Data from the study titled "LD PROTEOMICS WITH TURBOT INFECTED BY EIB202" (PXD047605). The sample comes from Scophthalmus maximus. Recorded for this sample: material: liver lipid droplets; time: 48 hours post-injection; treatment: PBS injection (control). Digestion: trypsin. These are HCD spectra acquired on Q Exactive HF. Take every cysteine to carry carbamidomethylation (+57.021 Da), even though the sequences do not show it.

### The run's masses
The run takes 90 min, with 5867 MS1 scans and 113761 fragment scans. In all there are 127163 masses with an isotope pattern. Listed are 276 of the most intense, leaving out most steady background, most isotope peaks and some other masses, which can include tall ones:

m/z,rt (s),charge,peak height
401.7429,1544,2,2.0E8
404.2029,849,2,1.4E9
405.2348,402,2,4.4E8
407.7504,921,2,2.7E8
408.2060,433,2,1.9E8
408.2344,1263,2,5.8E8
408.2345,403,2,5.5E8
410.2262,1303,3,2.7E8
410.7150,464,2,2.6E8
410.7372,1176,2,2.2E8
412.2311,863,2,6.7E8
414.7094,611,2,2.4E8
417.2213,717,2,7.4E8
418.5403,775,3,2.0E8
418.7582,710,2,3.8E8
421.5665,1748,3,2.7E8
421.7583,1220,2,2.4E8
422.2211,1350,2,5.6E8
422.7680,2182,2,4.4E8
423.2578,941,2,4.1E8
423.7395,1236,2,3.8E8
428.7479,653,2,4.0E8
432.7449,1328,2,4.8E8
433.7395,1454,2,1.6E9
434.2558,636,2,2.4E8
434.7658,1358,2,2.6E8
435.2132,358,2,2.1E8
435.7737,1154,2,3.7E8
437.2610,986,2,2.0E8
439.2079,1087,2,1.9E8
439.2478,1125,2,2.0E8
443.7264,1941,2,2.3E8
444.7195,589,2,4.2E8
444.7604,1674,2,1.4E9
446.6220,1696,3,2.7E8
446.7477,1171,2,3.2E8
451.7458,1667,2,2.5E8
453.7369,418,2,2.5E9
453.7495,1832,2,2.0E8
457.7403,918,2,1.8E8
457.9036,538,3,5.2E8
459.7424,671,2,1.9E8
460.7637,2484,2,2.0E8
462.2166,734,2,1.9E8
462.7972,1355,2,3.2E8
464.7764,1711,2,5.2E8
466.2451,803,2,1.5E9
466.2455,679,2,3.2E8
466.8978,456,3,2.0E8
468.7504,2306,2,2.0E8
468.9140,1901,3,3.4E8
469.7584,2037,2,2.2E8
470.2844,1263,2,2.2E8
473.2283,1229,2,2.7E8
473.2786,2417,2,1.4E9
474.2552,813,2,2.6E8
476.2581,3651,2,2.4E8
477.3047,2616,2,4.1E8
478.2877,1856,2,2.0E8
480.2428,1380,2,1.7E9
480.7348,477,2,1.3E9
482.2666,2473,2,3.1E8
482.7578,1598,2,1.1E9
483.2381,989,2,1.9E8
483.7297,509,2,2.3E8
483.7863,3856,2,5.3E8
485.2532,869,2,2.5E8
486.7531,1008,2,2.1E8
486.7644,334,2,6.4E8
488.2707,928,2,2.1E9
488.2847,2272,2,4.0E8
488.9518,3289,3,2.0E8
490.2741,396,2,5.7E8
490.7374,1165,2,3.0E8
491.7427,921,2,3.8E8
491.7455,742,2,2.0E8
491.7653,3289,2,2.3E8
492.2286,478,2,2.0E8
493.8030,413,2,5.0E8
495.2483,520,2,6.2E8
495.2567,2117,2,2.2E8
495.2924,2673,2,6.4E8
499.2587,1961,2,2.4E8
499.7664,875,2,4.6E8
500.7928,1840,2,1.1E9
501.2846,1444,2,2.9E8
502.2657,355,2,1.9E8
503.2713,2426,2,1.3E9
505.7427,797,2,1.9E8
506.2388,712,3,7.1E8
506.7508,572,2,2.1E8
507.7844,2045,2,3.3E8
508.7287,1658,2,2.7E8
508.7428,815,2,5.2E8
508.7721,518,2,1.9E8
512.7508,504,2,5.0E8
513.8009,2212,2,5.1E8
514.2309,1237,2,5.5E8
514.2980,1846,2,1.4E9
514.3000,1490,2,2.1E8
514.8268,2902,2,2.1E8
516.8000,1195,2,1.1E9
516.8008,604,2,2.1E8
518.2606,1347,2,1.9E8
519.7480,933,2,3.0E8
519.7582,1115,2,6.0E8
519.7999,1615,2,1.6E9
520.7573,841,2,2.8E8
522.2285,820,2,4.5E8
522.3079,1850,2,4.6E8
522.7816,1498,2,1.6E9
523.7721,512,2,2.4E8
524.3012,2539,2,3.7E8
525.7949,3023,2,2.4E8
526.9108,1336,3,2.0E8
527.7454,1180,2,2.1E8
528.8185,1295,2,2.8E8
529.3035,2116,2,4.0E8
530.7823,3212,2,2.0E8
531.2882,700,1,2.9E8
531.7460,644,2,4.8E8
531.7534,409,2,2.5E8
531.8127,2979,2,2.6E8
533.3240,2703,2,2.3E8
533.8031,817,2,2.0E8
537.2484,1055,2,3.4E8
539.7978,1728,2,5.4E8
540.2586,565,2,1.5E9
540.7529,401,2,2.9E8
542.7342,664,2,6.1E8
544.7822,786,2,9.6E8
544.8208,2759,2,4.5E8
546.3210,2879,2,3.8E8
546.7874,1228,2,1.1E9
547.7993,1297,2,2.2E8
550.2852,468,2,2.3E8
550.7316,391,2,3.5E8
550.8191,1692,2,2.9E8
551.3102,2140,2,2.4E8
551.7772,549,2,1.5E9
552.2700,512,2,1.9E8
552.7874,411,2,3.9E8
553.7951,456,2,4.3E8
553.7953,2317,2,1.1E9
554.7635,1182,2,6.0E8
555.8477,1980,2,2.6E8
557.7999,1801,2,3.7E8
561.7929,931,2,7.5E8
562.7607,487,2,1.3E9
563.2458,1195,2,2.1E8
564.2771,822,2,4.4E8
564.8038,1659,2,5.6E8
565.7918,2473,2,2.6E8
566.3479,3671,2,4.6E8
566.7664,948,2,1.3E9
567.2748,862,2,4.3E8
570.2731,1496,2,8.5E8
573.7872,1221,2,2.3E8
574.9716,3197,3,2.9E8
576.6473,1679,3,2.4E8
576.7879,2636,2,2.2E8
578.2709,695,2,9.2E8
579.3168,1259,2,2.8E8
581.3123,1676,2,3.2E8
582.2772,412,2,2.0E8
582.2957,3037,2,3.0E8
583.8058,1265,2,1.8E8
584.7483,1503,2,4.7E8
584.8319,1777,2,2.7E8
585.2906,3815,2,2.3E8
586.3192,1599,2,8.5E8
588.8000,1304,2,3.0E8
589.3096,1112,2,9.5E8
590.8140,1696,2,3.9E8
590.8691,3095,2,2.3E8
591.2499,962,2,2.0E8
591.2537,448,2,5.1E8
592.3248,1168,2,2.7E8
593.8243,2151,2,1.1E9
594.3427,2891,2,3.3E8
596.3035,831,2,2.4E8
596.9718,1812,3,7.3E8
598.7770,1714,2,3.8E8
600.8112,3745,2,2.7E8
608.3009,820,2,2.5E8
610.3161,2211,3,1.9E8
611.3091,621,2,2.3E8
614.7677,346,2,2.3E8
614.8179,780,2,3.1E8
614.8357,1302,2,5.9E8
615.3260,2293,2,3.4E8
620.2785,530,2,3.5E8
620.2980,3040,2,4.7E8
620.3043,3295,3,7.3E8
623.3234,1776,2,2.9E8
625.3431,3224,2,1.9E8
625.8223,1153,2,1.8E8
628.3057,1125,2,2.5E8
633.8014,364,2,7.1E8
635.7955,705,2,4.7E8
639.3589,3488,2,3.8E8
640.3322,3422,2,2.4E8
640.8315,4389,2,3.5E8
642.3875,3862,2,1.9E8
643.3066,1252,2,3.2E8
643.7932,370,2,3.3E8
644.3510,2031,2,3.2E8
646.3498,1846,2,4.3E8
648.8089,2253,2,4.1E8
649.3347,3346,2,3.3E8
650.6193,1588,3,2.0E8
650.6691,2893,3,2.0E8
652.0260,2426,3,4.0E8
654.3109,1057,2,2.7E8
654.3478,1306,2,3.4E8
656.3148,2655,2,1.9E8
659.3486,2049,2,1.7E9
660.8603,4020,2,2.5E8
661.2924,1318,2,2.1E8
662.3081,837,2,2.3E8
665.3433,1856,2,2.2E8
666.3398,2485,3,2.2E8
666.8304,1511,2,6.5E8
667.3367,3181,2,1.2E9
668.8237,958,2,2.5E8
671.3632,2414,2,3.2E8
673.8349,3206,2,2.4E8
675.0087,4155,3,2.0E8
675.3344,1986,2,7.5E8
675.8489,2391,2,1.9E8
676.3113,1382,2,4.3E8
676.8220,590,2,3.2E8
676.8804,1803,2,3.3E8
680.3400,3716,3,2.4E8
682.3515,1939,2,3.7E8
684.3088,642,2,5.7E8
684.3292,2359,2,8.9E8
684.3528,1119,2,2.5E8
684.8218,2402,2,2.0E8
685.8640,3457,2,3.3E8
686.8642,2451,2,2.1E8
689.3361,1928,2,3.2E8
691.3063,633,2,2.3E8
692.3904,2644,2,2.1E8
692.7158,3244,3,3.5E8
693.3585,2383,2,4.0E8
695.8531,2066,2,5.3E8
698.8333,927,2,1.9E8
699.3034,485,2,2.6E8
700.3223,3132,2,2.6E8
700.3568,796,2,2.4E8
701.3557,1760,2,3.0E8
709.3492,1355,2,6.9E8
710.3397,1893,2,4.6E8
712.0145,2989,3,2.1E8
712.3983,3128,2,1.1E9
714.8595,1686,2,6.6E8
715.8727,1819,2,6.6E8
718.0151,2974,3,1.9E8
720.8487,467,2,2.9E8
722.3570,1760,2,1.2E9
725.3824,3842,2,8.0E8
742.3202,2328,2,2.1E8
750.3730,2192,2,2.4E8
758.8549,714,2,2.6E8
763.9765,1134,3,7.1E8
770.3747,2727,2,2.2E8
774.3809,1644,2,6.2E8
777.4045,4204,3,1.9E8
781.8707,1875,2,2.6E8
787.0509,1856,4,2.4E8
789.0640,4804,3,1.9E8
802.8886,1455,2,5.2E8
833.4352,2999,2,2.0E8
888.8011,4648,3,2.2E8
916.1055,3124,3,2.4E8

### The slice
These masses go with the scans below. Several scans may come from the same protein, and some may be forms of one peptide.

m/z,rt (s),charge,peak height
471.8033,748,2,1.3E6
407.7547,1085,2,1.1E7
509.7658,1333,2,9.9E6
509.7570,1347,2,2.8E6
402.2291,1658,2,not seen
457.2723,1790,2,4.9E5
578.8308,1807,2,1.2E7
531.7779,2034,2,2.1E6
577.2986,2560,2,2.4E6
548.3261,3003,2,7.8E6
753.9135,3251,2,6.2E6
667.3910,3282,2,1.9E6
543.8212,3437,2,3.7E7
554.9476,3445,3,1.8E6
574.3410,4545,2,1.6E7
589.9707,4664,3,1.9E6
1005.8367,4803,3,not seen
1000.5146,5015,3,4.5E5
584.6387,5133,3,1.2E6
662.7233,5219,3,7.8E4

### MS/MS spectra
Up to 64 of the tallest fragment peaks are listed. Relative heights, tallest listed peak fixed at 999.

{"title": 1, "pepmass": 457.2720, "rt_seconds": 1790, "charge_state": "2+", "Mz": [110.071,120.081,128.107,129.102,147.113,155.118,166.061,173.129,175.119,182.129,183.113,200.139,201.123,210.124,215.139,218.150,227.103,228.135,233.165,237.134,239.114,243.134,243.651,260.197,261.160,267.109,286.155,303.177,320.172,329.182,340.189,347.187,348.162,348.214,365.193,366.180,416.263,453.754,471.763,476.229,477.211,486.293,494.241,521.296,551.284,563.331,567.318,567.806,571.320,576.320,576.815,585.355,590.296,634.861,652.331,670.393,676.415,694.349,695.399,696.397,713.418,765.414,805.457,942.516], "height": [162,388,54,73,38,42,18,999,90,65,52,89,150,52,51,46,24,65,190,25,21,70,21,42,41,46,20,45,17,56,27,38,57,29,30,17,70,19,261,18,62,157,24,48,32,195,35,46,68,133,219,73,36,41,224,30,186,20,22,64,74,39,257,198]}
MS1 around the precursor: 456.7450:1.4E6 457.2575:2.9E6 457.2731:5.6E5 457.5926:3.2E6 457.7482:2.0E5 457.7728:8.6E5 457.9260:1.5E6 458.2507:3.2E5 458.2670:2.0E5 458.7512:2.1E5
Best match: SLQVPEIK
Est. probability: 75%
Could also be: none of these (prob. 25%)
Source protein: Apolipoprotein Bb, tandem duplicate 1 (apobb.1, A0A8D3B725), if the peptide is right
Fragment ions: y(1) 147.113 | y(2) 260.197 | y(4) 486.293 | y(4)++ 243.651 | y(5) 585.355 | y(6) 713.418 | b(2) 201.123 | b(3) 329.182 | y(1)-H2O 129.102 | y(6)-NH3 696.397 | b(2)-H2O 183.113 | a(2) 173.129 | internal PEI 340.189
Another precursor seems to contribute: TVQVHEIFLQR, charge 3, m/z 457.26; its peaks: y(1) 175.119 | y(2) 303.177 | y(3) 416.263 | y(4) 563.331 | y(5) 676.415 | b(6) 694.349 | y(6) 805.457 | y(7) 942.516

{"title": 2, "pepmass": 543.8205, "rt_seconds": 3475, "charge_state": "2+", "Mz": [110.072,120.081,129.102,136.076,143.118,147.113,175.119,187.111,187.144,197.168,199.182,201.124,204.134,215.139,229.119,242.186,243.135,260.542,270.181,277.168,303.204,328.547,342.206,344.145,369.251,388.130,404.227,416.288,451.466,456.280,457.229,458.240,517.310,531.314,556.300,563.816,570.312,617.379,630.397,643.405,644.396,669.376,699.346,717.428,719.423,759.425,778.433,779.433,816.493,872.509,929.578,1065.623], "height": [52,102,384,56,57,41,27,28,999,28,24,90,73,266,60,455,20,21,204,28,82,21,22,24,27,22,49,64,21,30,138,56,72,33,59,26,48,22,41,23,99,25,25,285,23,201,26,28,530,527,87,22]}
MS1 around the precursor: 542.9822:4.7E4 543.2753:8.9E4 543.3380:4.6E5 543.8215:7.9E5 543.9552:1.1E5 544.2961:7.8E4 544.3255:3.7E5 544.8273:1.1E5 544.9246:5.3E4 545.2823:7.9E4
Best match: TILDLDIVGK
Est. probability: 90%
Could also be: nothing close
Source protein: Apolipoprotein Bb, tandem duplicate 1 (apobb.1, A0A8D3B725)
Fragment ions: y(1) 147.113 | y(2) 204.134 | y(3) 303.204 | y(4) 416.288 | y(5) 531.314 | y(6) 644.396 | y(7) 759.425 | y(8) 872.509 | b(2) 215.139 | y(1)-H2O 129.102 | a(2) 187.144 | internal LD-CO 201.124 | internal LD 229.119 | internal IVG 270.181 | internal DLD 344.145 | internal LDLD 457.229

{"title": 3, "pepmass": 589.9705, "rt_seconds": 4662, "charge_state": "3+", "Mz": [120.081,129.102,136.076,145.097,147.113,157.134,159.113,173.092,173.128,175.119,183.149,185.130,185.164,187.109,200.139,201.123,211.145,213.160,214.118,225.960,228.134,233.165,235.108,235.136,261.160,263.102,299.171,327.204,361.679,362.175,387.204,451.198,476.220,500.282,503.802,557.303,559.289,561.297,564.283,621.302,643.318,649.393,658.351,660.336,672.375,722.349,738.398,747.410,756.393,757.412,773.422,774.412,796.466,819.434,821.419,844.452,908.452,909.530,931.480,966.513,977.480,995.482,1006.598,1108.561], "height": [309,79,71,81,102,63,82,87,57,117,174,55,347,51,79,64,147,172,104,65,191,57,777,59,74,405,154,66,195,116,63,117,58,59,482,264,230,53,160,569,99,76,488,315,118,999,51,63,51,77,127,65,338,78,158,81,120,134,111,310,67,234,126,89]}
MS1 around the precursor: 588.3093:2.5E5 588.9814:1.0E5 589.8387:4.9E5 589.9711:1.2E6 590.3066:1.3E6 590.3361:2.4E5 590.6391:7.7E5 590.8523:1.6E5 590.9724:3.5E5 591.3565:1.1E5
Best match: DFVNLALSSVTGLM(ox)ER
Est. probability: 99%
Could also be: nothing close
Source protein: Apolipoprotein Bb, tandem duplicate 1 (apobb.1, A0A8D3B725)
Fragment ions: y(1) 175.119 | y(3) 451.198 | y(4) 564.283 | y(5) 621.302 | y(6) 722.349 | y(6)++ 361.679 | y(7) 821.419 | y(8) 908.452 | y(9) 995.482 | y(10) 1108.561 | b(2) 263.102 | b(3) 362.175 | b(6) 660.336 | b(7) 773.422 | y(4)-CH4SO 500.282 | y(5)-CH4SO 557.303 | y(6)-CH4SO 658.351 | y(8)-CH4SO 844.452 | y(9)-CH4SO 931.480 | y(9)-H2O 977.480 | b(7)-NH3 756.393 | a(2) 235.108 | internal LA-CO 157.134 | internal SV-CO 159.113 | internal LS-CO 173.128 | internal LA 185.130 | internal SV 187.109 | internal NL-CO 200.139 | internal LS 201.123 | internal VN 214.118 | internal NL 228.134 | internal NLA 299.171 | internal VNL 327.204 | immonium F 120.081

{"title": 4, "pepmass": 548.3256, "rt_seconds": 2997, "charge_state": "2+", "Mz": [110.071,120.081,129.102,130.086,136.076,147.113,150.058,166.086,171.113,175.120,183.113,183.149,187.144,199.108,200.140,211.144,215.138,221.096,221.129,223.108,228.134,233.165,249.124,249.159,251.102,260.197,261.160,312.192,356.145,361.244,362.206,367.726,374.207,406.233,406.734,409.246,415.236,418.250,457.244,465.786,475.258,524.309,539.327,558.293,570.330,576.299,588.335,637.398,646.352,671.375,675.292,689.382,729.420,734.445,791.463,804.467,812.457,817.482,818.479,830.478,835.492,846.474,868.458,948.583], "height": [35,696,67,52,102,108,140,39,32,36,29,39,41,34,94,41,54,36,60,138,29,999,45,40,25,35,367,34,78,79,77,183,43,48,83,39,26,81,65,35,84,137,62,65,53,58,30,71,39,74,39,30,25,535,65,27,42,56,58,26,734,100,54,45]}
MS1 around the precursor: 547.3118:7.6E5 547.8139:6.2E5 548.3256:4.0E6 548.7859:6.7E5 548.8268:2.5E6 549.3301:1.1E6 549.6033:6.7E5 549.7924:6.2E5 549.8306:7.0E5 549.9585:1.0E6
Best match: FITPIYTIK
Est. probability: 99%
Could also be: nothing close
Source protein: Apolipoprotein Bb, tandem duplicate 1 (apobb.1, A0A8D3B725)
Fragment ions: y(1) 147.113 | y(2) 260.197 | y(3) 361.244 | y(4) 524.309 | y(5) 637.398 | y(6) 734.445 | y(6)++ 367.726 | y(7) 835.492 | y(7)++ 418.250 | y(8) 948.583 | b(2) 261.160 | b(3) 362.206 | y(1)-H2O 129.102 | y(1)-NH3 130.086 | y(7)-H2O 817.482 | y(7)-H2O++ 409.246 | y(8)-H2O++ 465.786 | a(2) 233.165 | internal TP-CO 171.113 | internal PI-CO 183.149 | internal IT-CO 187.144 | internal TP 199.108 | internal PI 211.144 | internal IT 215.138 | internal ITP 312.192 | internal PIY 374.207 | internal TPIY 475.258 | internal PIYTI 588.335 | immonium F 120.081 | immonium Y 136.076 | y(7)-H2O isotope 818.479

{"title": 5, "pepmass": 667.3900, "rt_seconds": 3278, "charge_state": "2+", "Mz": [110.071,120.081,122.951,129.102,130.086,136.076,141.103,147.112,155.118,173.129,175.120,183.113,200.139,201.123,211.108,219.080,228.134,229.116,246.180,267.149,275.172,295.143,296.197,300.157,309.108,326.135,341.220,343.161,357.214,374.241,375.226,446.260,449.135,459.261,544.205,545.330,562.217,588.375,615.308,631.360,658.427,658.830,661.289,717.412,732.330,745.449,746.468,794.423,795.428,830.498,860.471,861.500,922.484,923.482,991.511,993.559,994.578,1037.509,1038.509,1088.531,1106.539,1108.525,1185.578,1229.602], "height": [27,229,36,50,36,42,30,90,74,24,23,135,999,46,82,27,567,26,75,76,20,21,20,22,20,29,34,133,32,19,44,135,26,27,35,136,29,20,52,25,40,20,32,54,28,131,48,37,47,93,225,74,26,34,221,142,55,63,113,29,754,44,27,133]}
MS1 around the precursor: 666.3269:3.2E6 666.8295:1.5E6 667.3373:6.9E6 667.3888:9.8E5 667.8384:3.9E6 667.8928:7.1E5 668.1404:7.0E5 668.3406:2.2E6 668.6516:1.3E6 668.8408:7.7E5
Best match: LNIYIETIVQK
Est. probability: 99%
Could also be: nothing close
Source protein: Apolipoprotein Bb, tandem duplicate 1 (apobb.1, A0A8D3B725)
Fragment ions: y(1) 147.112 | y(2) 275.172 | y(3) 374.241 | y(5) 588.375 | y(6) 717.412 | y(7) 830.498 | y(8) 993.559 | b(2) 228.134 | b(3) 341.220 | y(1)-H2O 129.102 | y(1)-NH3 130.086 | y(3)-NH3 357.214 | b(2)-NH3 211.108 | a(2) 200.139 | immonium Y 136.076

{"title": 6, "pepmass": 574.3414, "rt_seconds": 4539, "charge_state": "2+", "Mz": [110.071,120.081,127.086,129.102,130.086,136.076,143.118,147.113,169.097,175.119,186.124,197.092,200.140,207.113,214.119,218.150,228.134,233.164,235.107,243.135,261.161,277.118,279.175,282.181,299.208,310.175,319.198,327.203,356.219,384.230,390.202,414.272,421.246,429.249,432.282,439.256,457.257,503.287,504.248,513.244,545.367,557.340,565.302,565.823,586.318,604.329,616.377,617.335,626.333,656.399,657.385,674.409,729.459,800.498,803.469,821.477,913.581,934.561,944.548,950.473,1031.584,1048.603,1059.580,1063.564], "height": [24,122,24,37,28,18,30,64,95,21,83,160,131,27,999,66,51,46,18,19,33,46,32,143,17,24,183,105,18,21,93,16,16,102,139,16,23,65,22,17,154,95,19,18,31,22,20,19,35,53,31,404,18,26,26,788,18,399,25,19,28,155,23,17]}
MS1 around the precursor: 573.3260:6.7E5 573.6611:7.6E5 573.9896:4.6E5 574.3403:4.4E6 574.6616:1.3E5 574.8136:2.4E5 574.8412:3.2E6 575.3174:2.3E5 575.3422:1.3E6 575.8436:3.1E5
Best match: VNIFEILTAK
Est. probability: 99%
Could also be: nothing close
Source protein: Apolipoprotein Bb, tandem duplicate 1 (apobb.1, A0A8D3B725)
Fragment ions: y(1) 147.113 | y(2) 218.150 | y(3) 319.198 | y(4) 432.282 | y(5) 545.367 | y(6) 674.409 | y(7) 821.477 | y(8) 934.561 | y(9) 1048.603 | b(2) 214.119 | b(3) 327.203 | y(1)-H2O 129.102 | y(1)-NH3 130.086 | y(2)-H2O 200.140 | y(4)-H2O 414.272 | y(6)-H2O 656.399 | y(6)-NH3 657.385 | y(7)-H2O 803.469 | y(9)-NH3 1031.584 | b(2)-NH3 197.092 | b(3)-NH3 310.175 | a(2) 186.124 | a(3) 299.208 | prec-NH3++ 565.823 | internal NI 228.134 | internal IF-CO 233.164 | internal EI 243.135 | internal IF 261.161 | internal FE 277.118 | internal EIL 356.219 | internal IFE 390.202 | internal IFEI 503.287 | internal NIFE 504.248 | immonium F 120.081

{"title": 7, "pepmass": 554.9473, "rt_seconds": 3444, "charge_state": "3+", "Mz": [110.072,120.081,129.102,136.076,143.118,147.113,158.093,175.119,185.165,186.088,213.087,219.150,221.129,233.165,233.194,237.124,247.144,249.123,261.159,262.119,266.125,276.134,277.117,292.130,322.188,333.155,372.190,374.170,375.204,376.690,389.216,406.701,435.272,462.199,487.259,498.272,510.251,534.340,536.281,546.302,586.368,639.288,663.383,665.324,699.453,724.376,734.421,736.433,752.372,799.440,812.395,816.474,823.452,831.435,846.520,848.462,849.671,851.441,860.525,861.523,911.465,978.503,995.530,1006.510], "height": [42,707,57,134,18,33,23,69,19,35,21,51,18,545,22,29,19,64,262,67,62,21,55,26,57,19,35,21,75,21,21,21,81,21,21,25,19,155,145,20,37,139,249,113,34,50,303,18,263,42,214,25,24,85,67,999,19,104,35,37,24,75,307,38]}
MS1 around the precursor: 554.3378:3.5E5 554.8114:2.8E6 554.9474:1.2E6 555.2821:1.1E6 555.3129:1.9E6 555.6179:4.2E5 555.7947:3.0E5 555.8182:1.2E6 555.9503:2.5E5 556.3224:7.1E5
Best match: GAHPFELVFEFQNK
Est. probability: 99%
Could also be: nothing close
Source protein: Apolipoprotein Bb, tandem duplicate 1 (apobb.1, A0A8D3B725)
Fragment ions: y(1) 147.113 | y(2) 261.159 | y(3) 389.216 | y(4) 536.281 | y(5) 665.324 | y(6) 812.395 | y(6)++ 406.701 | y(7) 911.465 | b(3) 266.125 | b(5) 510.251 | b(6) 639.288 | b(7) 752.372 | b(7)++ 376.690 | b(8) 851.441 | y(1)-H2O 129.102 | y(3)-NH3 372.190 | a(7) 724.376 | a(8) 823.452 | internal PFE 374.170 | internal PFEL 487.259 | immonium H 110.072 | immonium F 120.081

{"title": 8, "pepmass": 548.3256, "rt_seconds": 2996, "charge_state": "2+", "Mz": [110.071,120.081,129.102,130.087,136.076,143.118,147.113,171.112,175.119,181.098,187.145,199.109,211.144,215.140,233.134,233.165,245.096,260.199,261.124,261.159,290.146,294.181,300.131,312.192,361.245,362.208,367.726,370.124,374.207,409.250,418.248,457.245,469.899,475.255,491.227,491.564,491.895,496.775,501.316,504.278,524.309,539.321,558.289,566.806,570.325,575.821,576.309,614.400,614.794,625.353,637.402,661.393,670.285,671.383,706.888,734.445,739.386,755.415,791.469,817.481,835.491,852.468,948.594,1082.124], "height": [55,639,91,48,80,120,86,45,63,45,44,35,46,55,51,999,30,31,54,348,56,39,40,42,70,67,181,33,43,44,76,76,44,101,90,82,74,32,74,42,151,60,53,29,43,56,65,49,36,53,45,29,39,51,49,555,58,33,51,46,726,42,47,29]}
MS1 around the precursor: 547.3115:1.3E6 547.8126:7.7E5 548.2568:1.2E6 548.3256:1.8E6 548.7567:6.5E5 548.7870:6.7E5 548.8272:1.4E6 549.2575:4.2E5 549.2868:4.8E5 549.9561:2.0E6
Same precursor as scan 4 and at about the same time. Recurring here: that scan's y(2), y(3), y(4), y(5), y(6), y(6)++, y(7) and y(7)++.
Best match: FITPIYTIK
Est. probability: 99%
Could also be: nothing close
Source protein: Apolipoprotein Bb, tandem duplicate 1 (apobb.1, A0A8D3B725)
Fragment ions: y(1) 147.113 | y(2) 260.199 | y(3) 361.245 | y(4) 524.309 | y(5) 637.402 | y(6) 734.445 | y(6)++ 367.726 | y(7) 835.491 | y(7)++ 418.248 | b(2) 261.159 | b(3) 362.208 | y(1)-H2O 129.102 | y(1)-NH3 130.087 | y(7)-H2O 817.481 | y(7)-H2O++ 409.250 | a(2) 233.165 | prec-H2O++ 539.321 | internal TP-CO 171.112 | internal TP-H2O 181.098 | internal IT-CO 187.145 | internal TP 199.109 | internal PI 211.144 | internal IT 215.140 | internal ITP-H2O 294.181 | internal ITP 312.192 | internal PIY 374.207 | internal TPIY 475.255 | immonium F 120.081 | immonium Y 136.076

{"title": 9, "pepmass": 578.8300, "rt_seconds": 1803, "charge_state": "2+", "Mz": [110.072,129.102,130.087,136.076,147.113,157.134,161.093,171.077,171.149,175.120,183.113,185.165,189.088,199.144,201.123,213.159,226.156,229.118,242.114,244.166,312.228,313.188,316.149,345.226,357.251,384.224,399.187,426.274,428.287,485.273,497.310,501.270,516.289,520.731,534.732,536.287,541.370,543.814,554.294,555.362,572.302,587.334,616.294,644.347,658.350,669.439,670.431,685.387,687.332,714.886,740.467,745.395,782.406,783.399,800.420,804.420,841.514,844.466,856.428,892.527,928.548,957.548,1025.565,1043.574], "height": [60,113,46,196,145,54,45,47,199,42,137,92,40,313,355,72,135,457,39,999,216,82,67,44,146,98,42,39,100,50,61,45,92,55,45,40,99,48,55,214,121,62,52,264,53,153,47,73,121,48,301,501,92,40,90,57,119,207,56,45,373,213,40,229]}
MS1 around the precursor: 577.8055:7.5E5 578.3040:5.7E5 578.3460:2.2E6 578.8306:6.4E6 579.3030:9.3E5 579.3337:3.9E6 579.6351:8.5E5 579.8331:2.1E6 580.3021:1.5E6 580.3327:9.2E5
Best match: LDSTAQIAIPK
Est. probability: 99%
Could also be: nothing close
Source protein: Apolipoprotein Bb, tandem duplicate 1 (apobb.1, A0A8D3B725)
Fragment ions: y(1) 147.113 | y(2) 244.166 | y(3) 357.251 | y(4) 428.287 | y(5) 541.370 | y(7) 740.467 | y(8) 841.514 | y(9) 928.548 | y(10) 1043.574 | b(2) 229.118 | b(3) 316.149 | b(6) 616.294 | b(8) 800.420 | y(1)-H2O 129.102 | y(1)-NH3 130.087 | y(2)-H2O 226.156 | y(10)-H2O 1025.565 | b(4)-H2O 399.187 | b(8)-H2O 782.406 | a(2) 201.123 | internal ST-CO 161.093 | internal ST-H2O 171.077 | internal ST 189.088 | internal AQI 313.188 | internal AQIA 384.224 | internal QIAI 426.274
Another precursor seems to contribute: VVLVTGAGGGLGR, charge 2, m/z 578.35; its peaks: y(1) 175.120 | b(2) 199.144 | b(3) 312.228 | y(3) 345.226 | y(6) 516.289 | y(8) 644.347 | y(9) 745.395 | y(10) 844.466 | y(11) 957.548

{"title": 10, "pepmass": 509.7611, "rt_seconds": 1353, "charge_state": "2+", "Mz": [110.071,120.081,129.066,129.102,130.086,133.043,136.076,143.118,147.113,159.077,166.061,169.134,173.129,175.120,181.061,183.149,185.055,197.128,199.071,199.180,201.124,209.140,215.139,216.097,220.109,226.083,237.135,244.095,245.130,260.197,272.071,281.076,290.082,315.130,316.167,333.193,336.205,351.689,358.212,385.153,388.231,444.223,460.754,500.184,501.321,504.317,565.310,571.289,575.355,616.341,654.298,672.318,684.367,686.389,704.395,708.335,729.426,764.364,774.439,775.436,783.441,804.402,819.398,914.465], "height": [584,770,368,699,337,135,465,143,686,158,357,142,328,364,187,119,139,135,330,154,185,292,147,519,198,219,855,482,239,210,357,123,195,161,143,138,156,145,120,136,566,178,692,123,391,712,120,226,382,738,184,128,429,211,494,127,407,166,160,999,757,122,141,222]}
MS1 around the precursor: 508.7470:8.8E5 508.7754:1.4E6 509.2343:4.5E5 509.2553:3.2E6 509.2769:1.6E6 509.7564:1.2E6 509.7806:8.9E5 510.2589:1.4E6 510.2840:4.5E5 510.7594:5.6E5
Best match: NEAEAPFIK
Est. probability: 90%
Could also be: nothing close
Source protein: Apolipoprotein Bb, tandem duplicate 1 (apobb.1, A0A8D3B725)
Fragment ions: y(1) 147.113 | y(2) 260.197 | y(4) 504.317 | y(5) 575.355 | y(6) 704.395 | y(7) 775.436 | b(2) 244.095 | b(3) 315.130 | y(1)-H2O 129.102 | y(1)-NH3 130.086 | y(6)-H2O 686.389 | b(2)-H2O 226.083 | a(2) 216.097 | internal APF 316.167 | internal PFI 358.212 | immonium F 120.081
Another precursor seems to contribute: VHVIFNYK, charge 2, m/z 510.29; its peaks: b(2) 237.135 | b(3) 336.205 | y(4) 571.289 | y(5) 684.367 | y(6) 783.441

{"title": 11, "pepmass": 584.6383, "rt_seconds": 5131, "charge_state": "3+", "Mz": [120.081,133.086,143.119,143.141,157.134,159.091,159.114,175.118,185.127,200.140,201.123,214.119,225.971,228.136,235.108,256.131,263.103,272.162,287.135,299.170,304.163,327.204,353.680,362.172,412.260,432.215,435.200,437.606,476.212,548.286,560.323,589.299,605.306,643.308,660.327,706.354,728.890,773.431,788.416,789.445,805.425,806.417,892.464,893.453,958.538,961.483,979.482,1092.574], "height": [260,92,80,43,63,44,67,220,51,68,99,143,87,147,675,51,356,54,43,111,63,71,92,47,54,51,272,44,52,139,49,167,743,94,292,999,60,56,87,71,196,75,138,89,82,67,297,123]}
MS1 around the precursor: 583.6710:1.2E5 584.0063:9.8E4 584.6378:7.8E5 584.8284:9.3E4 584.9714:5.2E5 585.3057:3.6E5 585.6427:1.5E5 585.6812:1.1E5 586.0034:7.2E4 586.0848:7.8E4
Against scan 3, the neutral mass is about 16.00 Da lighter. The peaks in common include that scan's b(2), b(3), b(6), b(7) and y(1). Moved by the same mass, divided by the ion's charge: scan 3's y(3) to 435.200, y(4) to 548.286, y(5) to 605.306, y(6) to 706.354, y(6)++ to 353.680.
Best match: DFVNLALSSVTGLMER
Est. probability: 99%
Could also be: nothing close
Source protein: Apolipoprotein Bb, tandem duplicate 1 (apobb.1, A0A8D3B725)
Fragment ions: y(1) 175.118 | y(2) 304.163 | y(3) 435.200 | y(4) 548.286 | y(5) 605.306 | y(6) 706.354 | y(6)++ 353.680 | y(7) 805.425 | y(8) 892.464 | y(9) 979.482 | y(10) 1092.574 | b(2) 263.103 | b(3) 362.172 | b(4) 476.212 | b(5) 589.299 | b(6) 660.327 | b(7) 773.431 | y(2)-NH3 287.135 | y(9)-H2O 961.483 | b(6)-NH3 643.308 | a(2) 235.108 | internal LA-CO 157.134 | internal LA 185.127 | internal NL-CO 200.140 | internal LS 201.123 | internal VN 214.119 | internal NL 228.136 | internal ALS 272.162 | internal NLA 299.170 | internal VNL 327.204 | immonium F 120.081

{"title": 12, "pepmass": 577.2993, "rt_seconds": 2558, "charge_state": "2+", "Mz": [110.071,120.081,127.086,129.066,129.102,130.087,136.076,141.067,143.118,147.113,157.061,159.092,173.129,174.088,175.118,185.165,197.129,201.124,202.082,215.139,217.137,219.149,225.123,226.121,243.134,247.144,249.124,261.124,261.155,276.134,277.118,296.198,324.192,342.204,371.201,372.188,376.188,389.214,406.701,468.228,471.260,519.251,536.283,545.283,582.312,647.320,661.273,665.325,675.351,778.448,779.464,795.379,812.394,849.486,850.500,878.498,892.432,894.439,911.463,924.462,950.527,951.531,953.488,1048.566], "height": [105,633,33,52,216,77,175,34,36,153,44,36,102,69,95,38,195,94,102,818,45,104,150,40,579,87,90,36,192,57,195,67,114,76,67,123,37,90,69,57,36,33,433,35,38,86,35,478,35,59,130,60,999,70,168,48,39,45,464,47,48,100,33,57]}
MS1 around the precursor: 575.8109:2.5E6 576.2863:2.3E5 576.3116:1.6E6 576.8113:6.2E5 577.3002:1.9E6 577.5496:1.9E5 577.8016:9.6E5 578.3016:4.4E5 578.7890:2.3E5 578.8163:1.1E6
Against scan 7, this peptide measures about 509.24 Da lighter. Shared peaks include scan 7's y(1), y(2), y(3), y(4), y(5), y(6), y(6)++ and y(7). Moved by the same mass: that scan's b(7) to 243.134 (b(2) here), b(8) to 342.204 (b(3) here).
Best match: ELVFEFQNK
Est. probability: 99%
Could also be: nothing close
Source protein: Apolipoprotein Bb, tandem duplicate 1 (apobb.1, A0A8D3B725)
Fragment ions: y(1) 147.113 | y(2) 261.155 | y(3) 389.214 | y(4) 536.283 | y(5) 665.325 | y(6) 812.394 | y(6)++ 406.701 | y(7) 911.463 | b(2) 243.134 | b(3) 342.204 | y(1)-H2O 129.102 | y(1)-NH3 130.087 | y(3)-H2O 371.201 | y(3)-NH3 372.188 | y(4)-NH3 519.251 | y(5)-H2O 647.320 | y(7)-NH3 894.439 | b(2)-H2O 225.123 | b(3)-H2O 324.192 | b(4)-H2O 471.260 | a(2) 215.139 | internal VF-CO 219.149 | internal VF 247.144 | internal FE-CO 249.124 | internal FQ 276.134 | internal FE 277.118 | internal VFE 376.188 | immonium F 120.081

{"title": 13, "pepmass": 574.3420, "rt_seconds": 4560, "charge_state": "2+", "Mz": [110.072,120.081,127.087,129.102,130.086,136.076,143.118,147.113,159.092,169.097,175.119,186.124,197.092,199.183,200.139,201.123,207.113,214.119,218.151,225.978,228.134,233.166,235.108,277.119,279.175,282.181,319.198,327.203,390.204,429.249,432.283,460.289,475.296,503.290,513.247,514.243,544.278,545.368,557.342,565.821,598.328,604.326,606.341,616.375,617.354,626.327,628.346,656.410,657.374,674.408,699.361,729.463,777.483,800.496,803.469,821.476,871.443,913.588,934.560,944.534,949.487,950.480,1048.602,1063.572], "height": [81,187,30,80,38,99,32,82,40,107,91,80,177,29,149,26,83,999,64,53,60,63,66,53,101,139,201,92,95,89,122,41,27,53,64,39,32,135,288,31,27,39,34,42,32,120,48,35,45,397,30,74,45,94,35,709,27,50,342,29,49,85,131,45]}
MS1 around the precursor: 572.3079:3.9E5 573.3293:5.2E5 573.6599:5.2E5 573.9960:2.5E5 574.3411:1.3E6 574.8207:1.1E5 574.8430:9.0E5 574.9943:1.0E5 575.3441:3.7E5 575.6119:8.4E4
The same precursor as scan 6 and at about the same time. Recurring here: that scan's y(2), y(3), y(4), y(5), y(6), y(7), y(8) and y(9).
Best match: VNIFEILTAK
Est. probability: 99%
Could also be: nothing close
Source protein: Apolipoprotein Bb, tandem duplicate 1 (apobb.1, A0A8D3B725)
Fragment ions: y(1) 147.113 | y(2) 218.151 | y(3) 319.198 | y(4) 432.283 | y(5) 545.368 | y(6) 674.408 | y(7) 821.476 | y(8) 934.560 | y(9) 1048.602 | b(2) 214.119 | b(3) 327.203 | y(1)-H2O 129.102 | y(1)-NH3 130.086 | y(2)-H2O 200.139 | y(2)-NH3 201.123 | y(7)-H2O 803.469 | b(2)-NH3 197.092 | a(2) 186.124 | prec-NH3++ 565.821 | internal NI 228.134 | internal FE 277.119 | internal IFE 390.204 | internal IFEI 503.290 | immonium F 120.081
Another precursor seems to contribute: DFLHLPPEIVPATLR, charge 3, m/z 573.33; its peaks: y(1) 175.119 | y(4) 460.289 | b(4) 513.247 | y(5) 557.342 | b(5) 626.327 | y(6) 656.410

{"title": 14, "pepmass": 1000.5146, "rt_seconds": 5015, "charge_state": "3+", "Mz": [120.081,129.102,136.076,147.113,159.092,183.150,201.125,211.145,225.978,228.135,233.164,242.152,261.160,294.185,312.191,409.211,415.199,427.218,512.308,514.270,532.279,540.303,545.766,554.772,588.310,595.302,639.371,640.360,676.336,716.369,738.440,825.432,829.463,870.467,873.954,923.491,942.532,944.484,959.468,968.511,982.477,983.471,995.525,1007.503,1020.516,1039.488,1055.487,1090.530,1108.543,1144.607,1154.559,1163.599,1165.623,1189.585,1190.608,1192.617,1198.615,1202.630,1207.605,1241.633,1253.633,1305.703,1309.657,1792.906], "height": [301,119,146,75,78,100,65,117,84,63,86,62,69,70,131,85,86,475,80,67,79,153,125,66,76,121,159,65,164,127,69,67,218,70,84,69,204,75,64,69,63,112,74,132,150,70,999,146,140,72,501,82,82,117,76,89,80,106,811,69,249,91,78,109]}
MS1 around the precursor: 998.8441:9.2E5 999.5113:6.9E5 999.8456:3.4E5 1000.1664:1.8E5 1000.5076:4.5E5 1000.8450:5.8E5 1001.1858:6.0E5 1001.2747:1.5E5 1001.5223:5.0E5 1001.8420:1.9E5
Best match: KAEM(ox)VTPSFTVPLTDLVVPSMVFSMEK
Est. probability: 90%
Could also be: nothing close
Source protein: Apolipoprotein Bb, tandem duplicate 1 (apobb.1, A0A8D3B725)
Fragment ions: y(1) 147.113 | y(9) 1055.487 | y(10) 1154.559 | y(11) 1253.633 | y(16) 1792.906 | b(6) 676.336 | b(9) 1007.503 | b(10) 1108.543 | b(10)++ 554.772 | b(11) 1207.605 | b(16)++ 873.954 | b(17)++ 923.491 | y(1)-H2O 129.102 | b(10)-H2O 1090.530 | b(10)-H2O++ 545.766 | b(11)-H2O 1189.585 | b(11)-H2O++ 595.302 | internal PL-CO 183.150 | internal VT 201.125 | internal PL 211.145 | internal PLT 312.191 | internal VPSM 415.199 | internal PLTD 427.218 | internal PSFTV 532.279 | internal PLTDL 540.303 | internal PLTDLV 639.371 | immonium F 120.081

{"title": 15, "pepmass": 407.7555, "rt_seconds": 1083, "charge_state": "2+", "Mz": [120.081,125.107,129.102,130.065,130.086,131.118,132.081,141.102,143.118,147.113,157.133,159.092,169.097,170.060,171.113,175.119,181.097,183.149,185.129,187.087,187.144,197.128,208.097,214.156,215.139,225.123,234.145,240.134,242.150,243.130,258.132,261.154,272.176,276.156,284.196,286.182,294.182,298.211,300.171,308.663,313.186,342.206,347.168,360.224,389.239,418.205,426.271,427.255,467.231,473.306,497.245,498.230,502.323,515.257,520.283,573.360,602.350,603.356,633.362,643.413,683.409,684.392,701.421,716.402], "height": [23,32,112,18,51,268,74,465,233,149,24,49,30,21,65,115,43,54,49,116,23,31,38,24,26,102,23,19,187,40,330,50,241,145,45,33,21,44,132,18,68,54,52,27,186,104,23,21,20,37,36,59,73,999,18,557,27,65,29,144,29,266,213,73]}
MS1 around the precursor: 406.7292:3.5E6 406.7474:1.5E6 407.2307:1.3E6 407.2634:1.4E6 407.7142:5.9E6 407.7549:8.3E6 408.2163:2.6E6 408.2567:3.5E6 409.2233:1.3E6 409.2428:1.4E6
Best match: LQAILEK
Est. probability: 90%
Could also be: LQALLEK (prob. 5%)
The sequence fits with Ile and with Leu.
Source protein: Apolipoprotein Bb, tandem duplicate 1 (apobb.1, A0A8D3B725)
Fragment ions for the first candidate: y(1) 147.113 | y(2) 276.156 | y(3) 389.239 | y(4) 502.323 | y(5) 573.360 | y(6) 701.421 | b(2) 242.150 | b(3) 313.186 | b(4) 426.271 | y(1)-H2O 129.102 | y(1)-NH3 130.086 | y(6)-H2O 683.409 | y(6)-NH3 684.392 | y(6)-H2O++ 342.206 | b(2)-NH3 225.123 | a(2) 214.156 | internal AIL 298.211 | internal AILE 427.255

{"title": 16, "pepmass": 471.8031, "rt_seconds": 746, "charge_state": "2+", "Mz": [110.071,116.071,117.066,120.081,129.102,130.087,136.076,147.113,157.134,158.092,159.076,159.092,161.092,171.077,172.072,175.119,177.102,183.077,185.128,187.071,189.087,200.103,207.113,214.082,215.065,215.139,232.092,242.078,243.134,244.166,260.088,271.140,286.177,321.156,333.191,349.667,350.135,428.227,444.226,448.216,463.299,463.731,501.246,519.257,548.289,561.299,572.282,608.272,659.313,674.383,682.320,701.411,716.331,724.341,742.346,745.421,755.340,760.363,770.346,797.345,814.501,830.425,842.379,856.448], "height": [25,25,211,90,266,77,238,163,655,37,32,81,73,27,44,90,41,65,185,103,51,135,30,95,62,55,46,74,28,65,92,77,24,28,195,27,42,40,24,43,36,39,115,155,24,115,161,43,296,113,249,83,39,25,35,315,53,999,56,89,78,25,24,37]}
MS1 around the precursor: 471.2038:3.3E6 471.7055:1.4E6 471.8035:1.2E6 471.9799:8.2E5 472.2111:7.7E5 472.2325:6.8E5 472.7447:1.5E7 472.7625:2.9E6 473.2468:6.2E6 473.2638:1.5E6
Best match: KLQAILEK
Est. probability: 90%
Could also be: nothing close
Source protein: Apolipoprotein Bb, tandem duplicate 1 (apobb.1, A0A8D3B725)
Fragment ions: y(1) 147.113 | y(6) 701.411 | y(7) 814.501 | y(1)-H2O 129.102 | y(1)-NH3 130.087 | prec-NH3++ 463.299

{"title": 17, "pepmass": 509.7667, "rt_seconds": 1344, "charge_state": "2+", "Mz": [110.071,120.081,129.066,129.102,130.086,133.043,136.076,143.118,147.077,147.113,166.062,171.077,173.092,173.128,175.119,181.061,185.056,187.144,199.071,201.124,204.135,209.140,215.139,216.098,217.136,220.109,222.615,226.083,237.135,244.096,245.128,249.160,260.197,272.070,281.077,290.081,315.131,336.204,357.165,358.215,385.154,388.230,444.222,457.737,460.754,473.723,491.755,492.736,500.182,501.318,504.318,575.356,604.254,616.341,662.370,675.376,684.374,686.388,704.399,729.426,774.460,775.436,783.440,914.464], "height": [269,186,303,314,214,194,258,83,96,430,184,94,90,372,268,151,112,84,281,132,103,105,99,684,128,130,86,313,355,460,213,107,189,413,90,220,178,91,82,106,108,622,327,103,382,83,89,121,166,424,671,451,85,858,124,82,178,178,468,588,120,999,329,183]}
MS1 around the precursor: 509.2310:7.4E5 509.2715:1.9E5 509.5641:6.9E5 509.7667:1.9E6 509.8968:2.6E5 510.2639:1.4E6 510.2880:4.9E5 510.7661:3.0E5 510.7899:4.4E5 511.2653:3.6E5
Same precursor as scan 10 and at about the same time. Recurring here: that scan's b(2), b(3), y(1), y(2), y(4), y(5), y(6) and y(7).
Best match: NEAEAPFIK
Est. probability: 99%
Could also be: nothing close
Source protein: Apolipoprotein Bb, tandem duplicate 1 (apobb.1, A0A8D3B725)
Fragment ions: y(1) 147.113 | y(2) 260.197 | y(4) 504.318 | y(5) 575.356 | y(6) 704.399 | y(7) 775.436 | b(2) 244.096 | b(3) 315.131 | y(1)-H2O 129.102 | y(1)-NH3 130.086 | y(6)-H2O 686.388 | b(2)-H2O 226.083 | a(2) 216.098 | internal PFI 358.215 | immonium F 120.081

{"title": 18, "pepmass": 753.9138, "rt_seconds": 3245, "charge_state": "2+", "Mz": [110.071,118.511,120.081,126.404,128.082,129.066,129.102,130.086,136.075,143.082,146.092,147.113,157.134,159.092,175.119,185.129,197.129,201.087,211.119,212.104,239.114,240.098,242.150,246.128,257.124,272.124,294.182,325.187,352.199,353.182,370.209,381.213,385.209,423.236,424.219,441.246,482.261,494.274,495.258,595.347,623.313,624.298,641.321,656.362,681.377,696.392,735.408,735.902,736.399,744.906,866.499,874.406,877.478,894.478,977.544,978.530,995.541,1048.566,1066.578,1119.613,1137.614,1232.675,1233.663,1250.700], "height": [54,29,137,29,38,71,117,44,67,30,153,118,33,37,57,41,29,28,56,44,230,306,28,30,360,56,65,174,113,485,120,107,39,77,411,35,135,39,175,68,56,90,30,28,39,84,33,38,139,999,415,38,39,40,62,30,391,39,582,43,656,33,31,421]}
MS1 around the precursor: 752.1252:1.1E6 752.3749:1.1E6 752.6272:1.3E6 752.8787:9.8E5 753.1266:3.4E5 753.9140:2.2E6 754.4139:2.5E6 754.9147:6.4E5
Best match: QQIAAEIGTLTSFK
Est. probability: 99%
Could also be: nothing close
Source protein: Apolipoprotein Bb, tandem duplicate 1 (apobb.1, A0A8D3B725)
Fragment ions: y(1) 147.113 | y(2) 294.182 | y(3) 381.213 | y(4) 482.261 | y(5) 595.347 | y(6) 696.392 | y(8) 866.499 | y(9) 995.541 | y(10) 1066.578 | y(11) 1137.614 | y(12) 1250.700 | b(2) 257.124 | b(3) 370.209 | b(4) 441.246 | b(6) 641.321 | y(1)-H2O 129.102 | y(1)-NH3 130.086 | y(7)-H2O 735.408 | y(10)-H2O 1048.566 | y(11)-H2O 1119.613 | y(12)-NH3 1233.663 | b(2)-H2O 239.114 | b(2)-NH3 240.098 | b(3)-H2O 352.199 | b(3)-NH3 353.182 | b(4)-H2O 423.236 | b(4)-NH3 424.219 | b(5)-H2O 494.274 | b(5)-NH3 495.258 | b(6)-H2O 623.313 | b(6)-NH3 624.298 | b(7)-H2O 736.399 | prec-H2O++ 744.906 | internal AA 143.082 | internal IA-CO 157.134 | internal IA 185.129 | internal AE 201.087 | internal QI 242.150 | internal AAE 272.124 | internal IAAE 385.209 | immonium F 120.081

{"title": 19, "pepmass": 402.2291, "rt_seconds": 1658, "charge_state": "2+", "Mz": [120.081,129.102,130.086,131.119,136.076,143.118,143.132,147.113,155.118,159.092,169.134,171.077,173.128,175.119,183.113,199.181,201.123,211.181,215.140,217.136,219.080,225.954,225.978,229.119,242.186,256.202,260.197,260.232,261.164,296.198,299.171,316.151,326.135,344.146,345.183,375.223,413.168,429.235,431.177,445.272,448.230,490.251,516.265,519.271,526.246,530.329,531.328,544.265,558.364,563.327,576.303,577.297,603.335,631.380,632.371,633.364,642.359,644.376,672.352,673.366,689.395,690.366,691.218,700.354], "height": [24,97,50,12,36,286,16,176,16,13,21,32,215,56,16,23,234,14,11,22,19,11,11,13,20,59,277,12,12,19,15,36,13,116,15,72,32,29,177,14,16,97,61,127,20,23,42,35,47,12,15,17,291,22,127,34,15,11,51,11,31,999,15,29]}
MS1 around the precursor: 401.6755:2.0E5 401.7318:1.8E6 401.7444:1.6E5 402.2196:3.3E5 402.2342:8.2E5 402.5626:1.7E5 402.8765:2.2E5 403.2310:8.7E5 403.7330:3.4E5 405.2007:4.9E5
Best match: ISLDDIK
Est. probability: 95%
Could also be: nothing close
Source protein: Apolipoprotein Bb, tandem duplicate 1 (apobb.1, A0A8D3B725)
Fragment ions: y(1) 147.113 | y(2) 260.197 | y(3) 375.223 | y(4) 490.251 | y(5) 603.335 | y(6) 690.366 | b(2) 201.123 | b(4) 429.235 | b(5) 544.265 | y(1)-H2O 129.102 | y(1)-NH3 130.086 | y(2)-H2O 242.186 | y(6)-H2O 672.352 | b(2)-H2O 183.113 | b(3)-H2O 296.198 | b(5)-H2O 526.246 | a(2) 173.128 | a(5) 516.265 | internal LD 229.119 | internal SLD 316.151 | internal LDD 344.146 | internal SLDD 431.177

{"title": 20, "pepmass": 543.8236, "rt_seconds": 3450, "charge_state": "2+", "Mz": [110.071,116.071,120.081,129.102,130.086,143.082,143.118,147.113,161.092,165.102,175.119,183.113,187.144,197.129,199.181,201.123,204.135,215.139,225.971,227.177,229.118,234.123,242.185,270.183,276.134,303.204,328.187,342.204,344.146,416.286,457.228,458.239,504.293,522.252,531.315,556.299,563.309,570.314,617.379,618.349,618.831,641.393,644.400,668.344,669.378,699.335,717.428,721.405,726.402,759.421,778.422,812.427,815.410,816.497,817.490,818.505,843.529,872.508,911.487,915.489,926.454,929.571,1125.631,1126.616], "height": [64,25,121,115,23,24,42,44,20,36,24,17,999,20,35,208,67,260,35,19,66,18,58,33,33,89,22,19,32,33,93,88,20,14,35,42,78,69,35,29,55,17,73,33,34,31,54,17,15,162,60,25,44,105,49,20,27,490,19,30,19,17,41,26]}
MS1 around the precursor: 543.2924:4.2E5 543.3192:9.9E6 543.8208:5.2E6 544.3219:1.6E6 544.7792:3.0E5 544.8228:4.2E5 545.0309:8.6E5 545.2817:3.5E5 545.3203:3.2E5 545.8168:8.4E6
Same precursor as scan 2 and at about the same time. The peaks in common include that scan's y(1), y(2), y(3), y(4), y(5), y(6), y(7) and y(8).
Best match: TILDLDIVGK
Est. probability: 99%
Could also be: nothing close
Source protein: Apolipoprotein Bb, tandem duplicate 1 (apobb.1, A0A8D3B725)
Fragment ions: y(1) 147.113 | y(2) 204.135 | y(3) 303.204 | y(4) 416.286 | y(5) 531.315 | y(6) 644.400 | y(7) 759.421 | y(8) 872.508 | b(2) 215.139 | y(1)-H2O 129.102 | y(1)-NH3 130.086 | b(2)-H2O 197.129 | a(2) 187.144 | internal IL-CO 199.181 | internal LD-CO 201.123 | internal IL 227.177 | internal LD 229.118 | internal IVG 270.183 | internal DIV 328.187 | internal ILD 342.204 | internal DLD 344.146 | internal LDLD 457.228

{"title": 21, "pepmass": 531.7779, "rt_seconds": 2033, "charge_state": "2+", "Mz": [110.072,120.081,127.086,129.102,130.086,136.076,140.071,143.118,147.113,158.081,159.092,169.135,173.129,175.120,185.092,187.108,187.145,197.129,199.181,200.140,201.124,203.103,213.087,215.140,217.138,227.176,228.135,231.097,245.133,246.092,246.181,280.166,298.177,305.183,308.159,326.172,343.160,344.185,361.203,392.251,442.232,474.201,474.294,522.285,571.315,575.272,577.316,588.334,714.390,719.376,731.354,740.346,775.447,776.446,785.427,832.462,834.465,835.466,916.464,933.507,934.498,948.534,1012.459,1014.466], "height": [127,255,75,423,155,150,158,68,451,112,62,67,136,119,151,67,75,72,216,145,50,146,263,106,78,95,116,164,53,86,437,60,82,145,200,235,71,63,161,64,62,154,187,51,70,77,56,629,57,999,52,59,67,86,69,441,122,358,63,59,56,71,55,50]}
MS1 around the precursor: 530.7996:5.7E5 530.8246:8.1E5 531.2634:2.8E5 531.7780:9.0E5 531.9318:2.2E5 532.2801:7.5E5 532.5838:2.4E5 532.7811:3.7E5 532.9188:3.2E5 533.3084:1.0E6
Best match: ETIMNLDVK
Est. probability: 99%
Could also be: nothing close
Source protein: Apolipoprotein Bb, tandem duplicate 1 (apobb.1, A0A8D3B725)
Fragment ions: y(1) 147.113 | y(2) 246.181 | y(4) 474.294 | y(5) 588.334 | y(6) 719.376 | y(7) 832.462 | y(8) 933.507 | b(2) 231.097 | b(3) 344.185 | y(1)-H2O 129.102 | y(1)-NH3 130.086 | y(5)-NH3 571.315 | b(2)-H2O 213.087 | b(3)-H2O 326.172 | a(2) 203.103 | internal TI-CO 187.145 | internal TI-H2O 197.129 | internal NL-CO 200.140 | internal TI 215.140 | internal IM-CO 217.138 | internal NL 228.135 | internal IM 245.133 | internal MN 246.092 | internal NLD 343.160 | internal NLDV 442.232 | internal MNLD 474.201

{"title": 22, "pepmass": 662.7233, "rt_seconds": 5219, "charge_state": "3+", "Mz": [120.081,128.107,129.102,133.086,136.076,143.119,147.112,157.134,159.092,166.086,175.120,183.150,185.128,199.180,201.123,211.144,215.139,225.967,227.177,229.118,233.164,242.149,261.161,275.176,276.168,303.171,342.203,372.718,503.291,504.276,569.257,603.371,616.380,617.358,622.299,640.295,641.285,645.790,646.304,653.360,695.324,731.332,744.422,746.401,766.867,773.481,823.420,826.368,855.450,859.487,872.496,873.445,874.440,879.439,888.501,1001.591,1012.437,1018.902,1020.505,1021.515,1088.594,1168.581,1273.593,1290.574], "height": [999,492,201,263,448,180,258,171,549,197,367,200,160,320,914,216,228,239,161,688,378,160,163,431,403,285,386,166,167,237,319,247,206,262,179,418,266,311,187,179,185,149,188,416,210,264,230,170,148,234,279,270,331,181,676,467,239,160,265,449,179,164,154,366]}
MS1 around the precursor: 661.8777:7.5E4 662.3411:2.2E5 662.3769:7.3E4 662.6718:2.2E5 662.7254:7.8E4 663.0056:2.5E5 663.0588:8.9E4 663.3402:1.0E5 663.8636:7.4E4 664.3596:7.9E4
Best match: FIIEIQQIIDGLITELK
Est. probability: 99%
Could also be: nothing close
Source protein: Apolipoprotein Bb, tandem duplicate 1 (apobb.1, A0A8D3B725)
Fragment ions: y(1) 147.112 | y(5) 603.371 | y(7) 773.481 | y(8) 888.501 | y(9) 1001.591 | b(2) 261.161 | b(4) 503.291 | b(5) 616.380 | b(6) 744.422 | b(7) 872.496 | y(1)-H2O 129.102 | b(7)-NH3 855.450 | a(2) 233.164 | internal IID 342.203 | immonium F 120.081

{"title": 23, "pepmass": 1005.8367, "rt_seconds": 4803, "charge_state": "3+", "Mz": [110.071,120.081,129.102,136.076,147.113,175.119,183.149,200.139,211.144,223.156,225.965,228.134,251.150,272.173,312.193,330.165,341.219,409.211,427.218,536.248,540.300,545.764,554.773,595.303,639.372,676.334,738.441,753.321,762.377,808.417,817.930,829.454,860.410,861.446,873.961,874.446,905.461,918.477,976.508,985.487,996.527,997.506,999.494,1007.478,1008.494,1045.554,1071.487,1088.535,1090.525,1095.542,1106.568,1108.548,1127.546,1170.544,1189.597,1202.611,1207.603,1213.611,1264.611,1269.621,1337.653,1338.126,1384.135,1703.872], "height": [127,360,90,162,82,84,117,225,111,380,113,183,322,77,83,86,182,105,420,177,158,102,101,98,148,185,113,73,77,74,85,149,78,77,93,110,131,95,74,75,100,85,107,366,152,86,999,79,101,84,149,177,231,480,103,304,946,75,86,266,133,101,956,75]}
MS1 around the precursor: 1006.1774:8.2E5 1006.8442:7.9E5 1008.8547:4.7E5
Against scan 14, this peptide measures about 15.97 Da heavier. The peaks in common include scan 14's b(6), b(10), b(10)++, b(11), b(16)++ and y(1). Moved by the same mass: scan 14's y(10) to 1170.544, y(11) to 1269.621.
Best match: KAEM(ox)VTPSFTVPLTDLVVPSM(ox)VFSMEK
Est. probability: 50%
Could also be: KAEM(ox)VTPSFTVPLTDLVVPSMVFSM(ox)EK (prob. 40%)
Same sequence; the site is what is uncertain.
Source protein: Apolipoprotein Bb, tandem duplicate 1 (apobb.1, A0A8D3B725)
Fragment ions for the first candidate: y(1) 147.113 | y(9) 1071.487 | y(9)++ 536.248 | y(10) 1170.544 | y(11) 1269.621 | b(2) 200.139 | b(6) 676.334 | b(8) 860.410 | b(9) 1007.478 | b(10) 1108.548 | b(10)++ 554.773 | b(11) 1207.603 | b(16)++ 873.961 | y(1)-H2O 129.102 | b(10)-H2O 1090.525 | b(10)-H2O++ 545.764 | b(11)-H2O 1189.597 | b(11)-H2O++ 595.303 | b(15)-H2O++ 808.417 | internal PL-CO 183.149 | internal PL 211.144 | internal PLT 312.193 | internal LTD 330.165 | internal PLTD 427.218 | internal PLTDL 540.300 | internal PLTDLV 639.372 | immonium F 120.081

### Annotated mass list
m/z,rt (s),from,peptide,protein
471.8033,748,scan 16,KLQAILEK,apobb.1
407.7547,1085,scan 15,LQAILEK,apobb.1
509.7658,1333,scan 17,NEAEAPFIK,apobb.1
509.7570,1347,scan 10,NEAEAPFIK,apobb.1
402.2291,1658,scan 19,ISLDDIK,apobb.1
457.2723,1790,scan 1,SLQVPEIK (uncertain),"apobb.1, if the peptide is right"
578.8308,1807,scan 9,LDSTAQIAIPK,apobb.1
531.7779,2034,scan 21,ETIMNLDVK,apobb.1
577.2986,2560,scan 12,ELVFEFQNK,apobb.1
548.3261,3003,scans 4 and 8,FITPIYTIK,apobb.1
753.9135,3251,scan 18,QQIAAEIGTLTSFK,apobb.1
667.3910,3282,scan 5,LNIYIETIVQK,apobb.1
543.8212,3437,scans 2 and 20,TILDLDIVGK,apobb.1
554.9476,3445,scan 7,GAHPFELVFEFQNK,apobb.1
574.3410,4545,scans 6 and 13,VNIFEILTAK,apobb.1
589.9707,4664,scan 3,DFVNLALSSVTGLM(ox)ER,apobb.1
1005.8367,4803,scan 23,KAEM(ox)VTPSFTVPLTDLVVPSM(ox)VFSMEK (site uncertain),apobb.1
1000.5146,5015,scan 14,KAEM(ox)VTPSFTVPLTDLVVPSMVFSMEK,apobb.1
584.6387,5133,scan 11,DFVNLALSSVTGLMER,apobb.1
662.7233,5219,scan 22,FIIEIQQIIDGLITELK,apobb.1

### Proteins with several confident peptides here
- Scans 2, 3, 4, 5, 6, 7, 8, 9, 10, 11, 12, 13, 14, 15, 16, 17, 18, 19, 20, 21, 22 and 23: 16 peptides of Apolipoprotein Bb, tandem duplicate 1 (apobb.1, A0A8D3B725). These scans cover residues 2179-2188, 2208-2215, 2268-2278, 2320-2335, 2369-2377, 2418-2461, 2489-2495, 2588-2596, 2633-2643, 2793-2806, 2811-2819, 2861-2874 and 2879-2888 of its 3807 residues. Scan 1 may belong here too.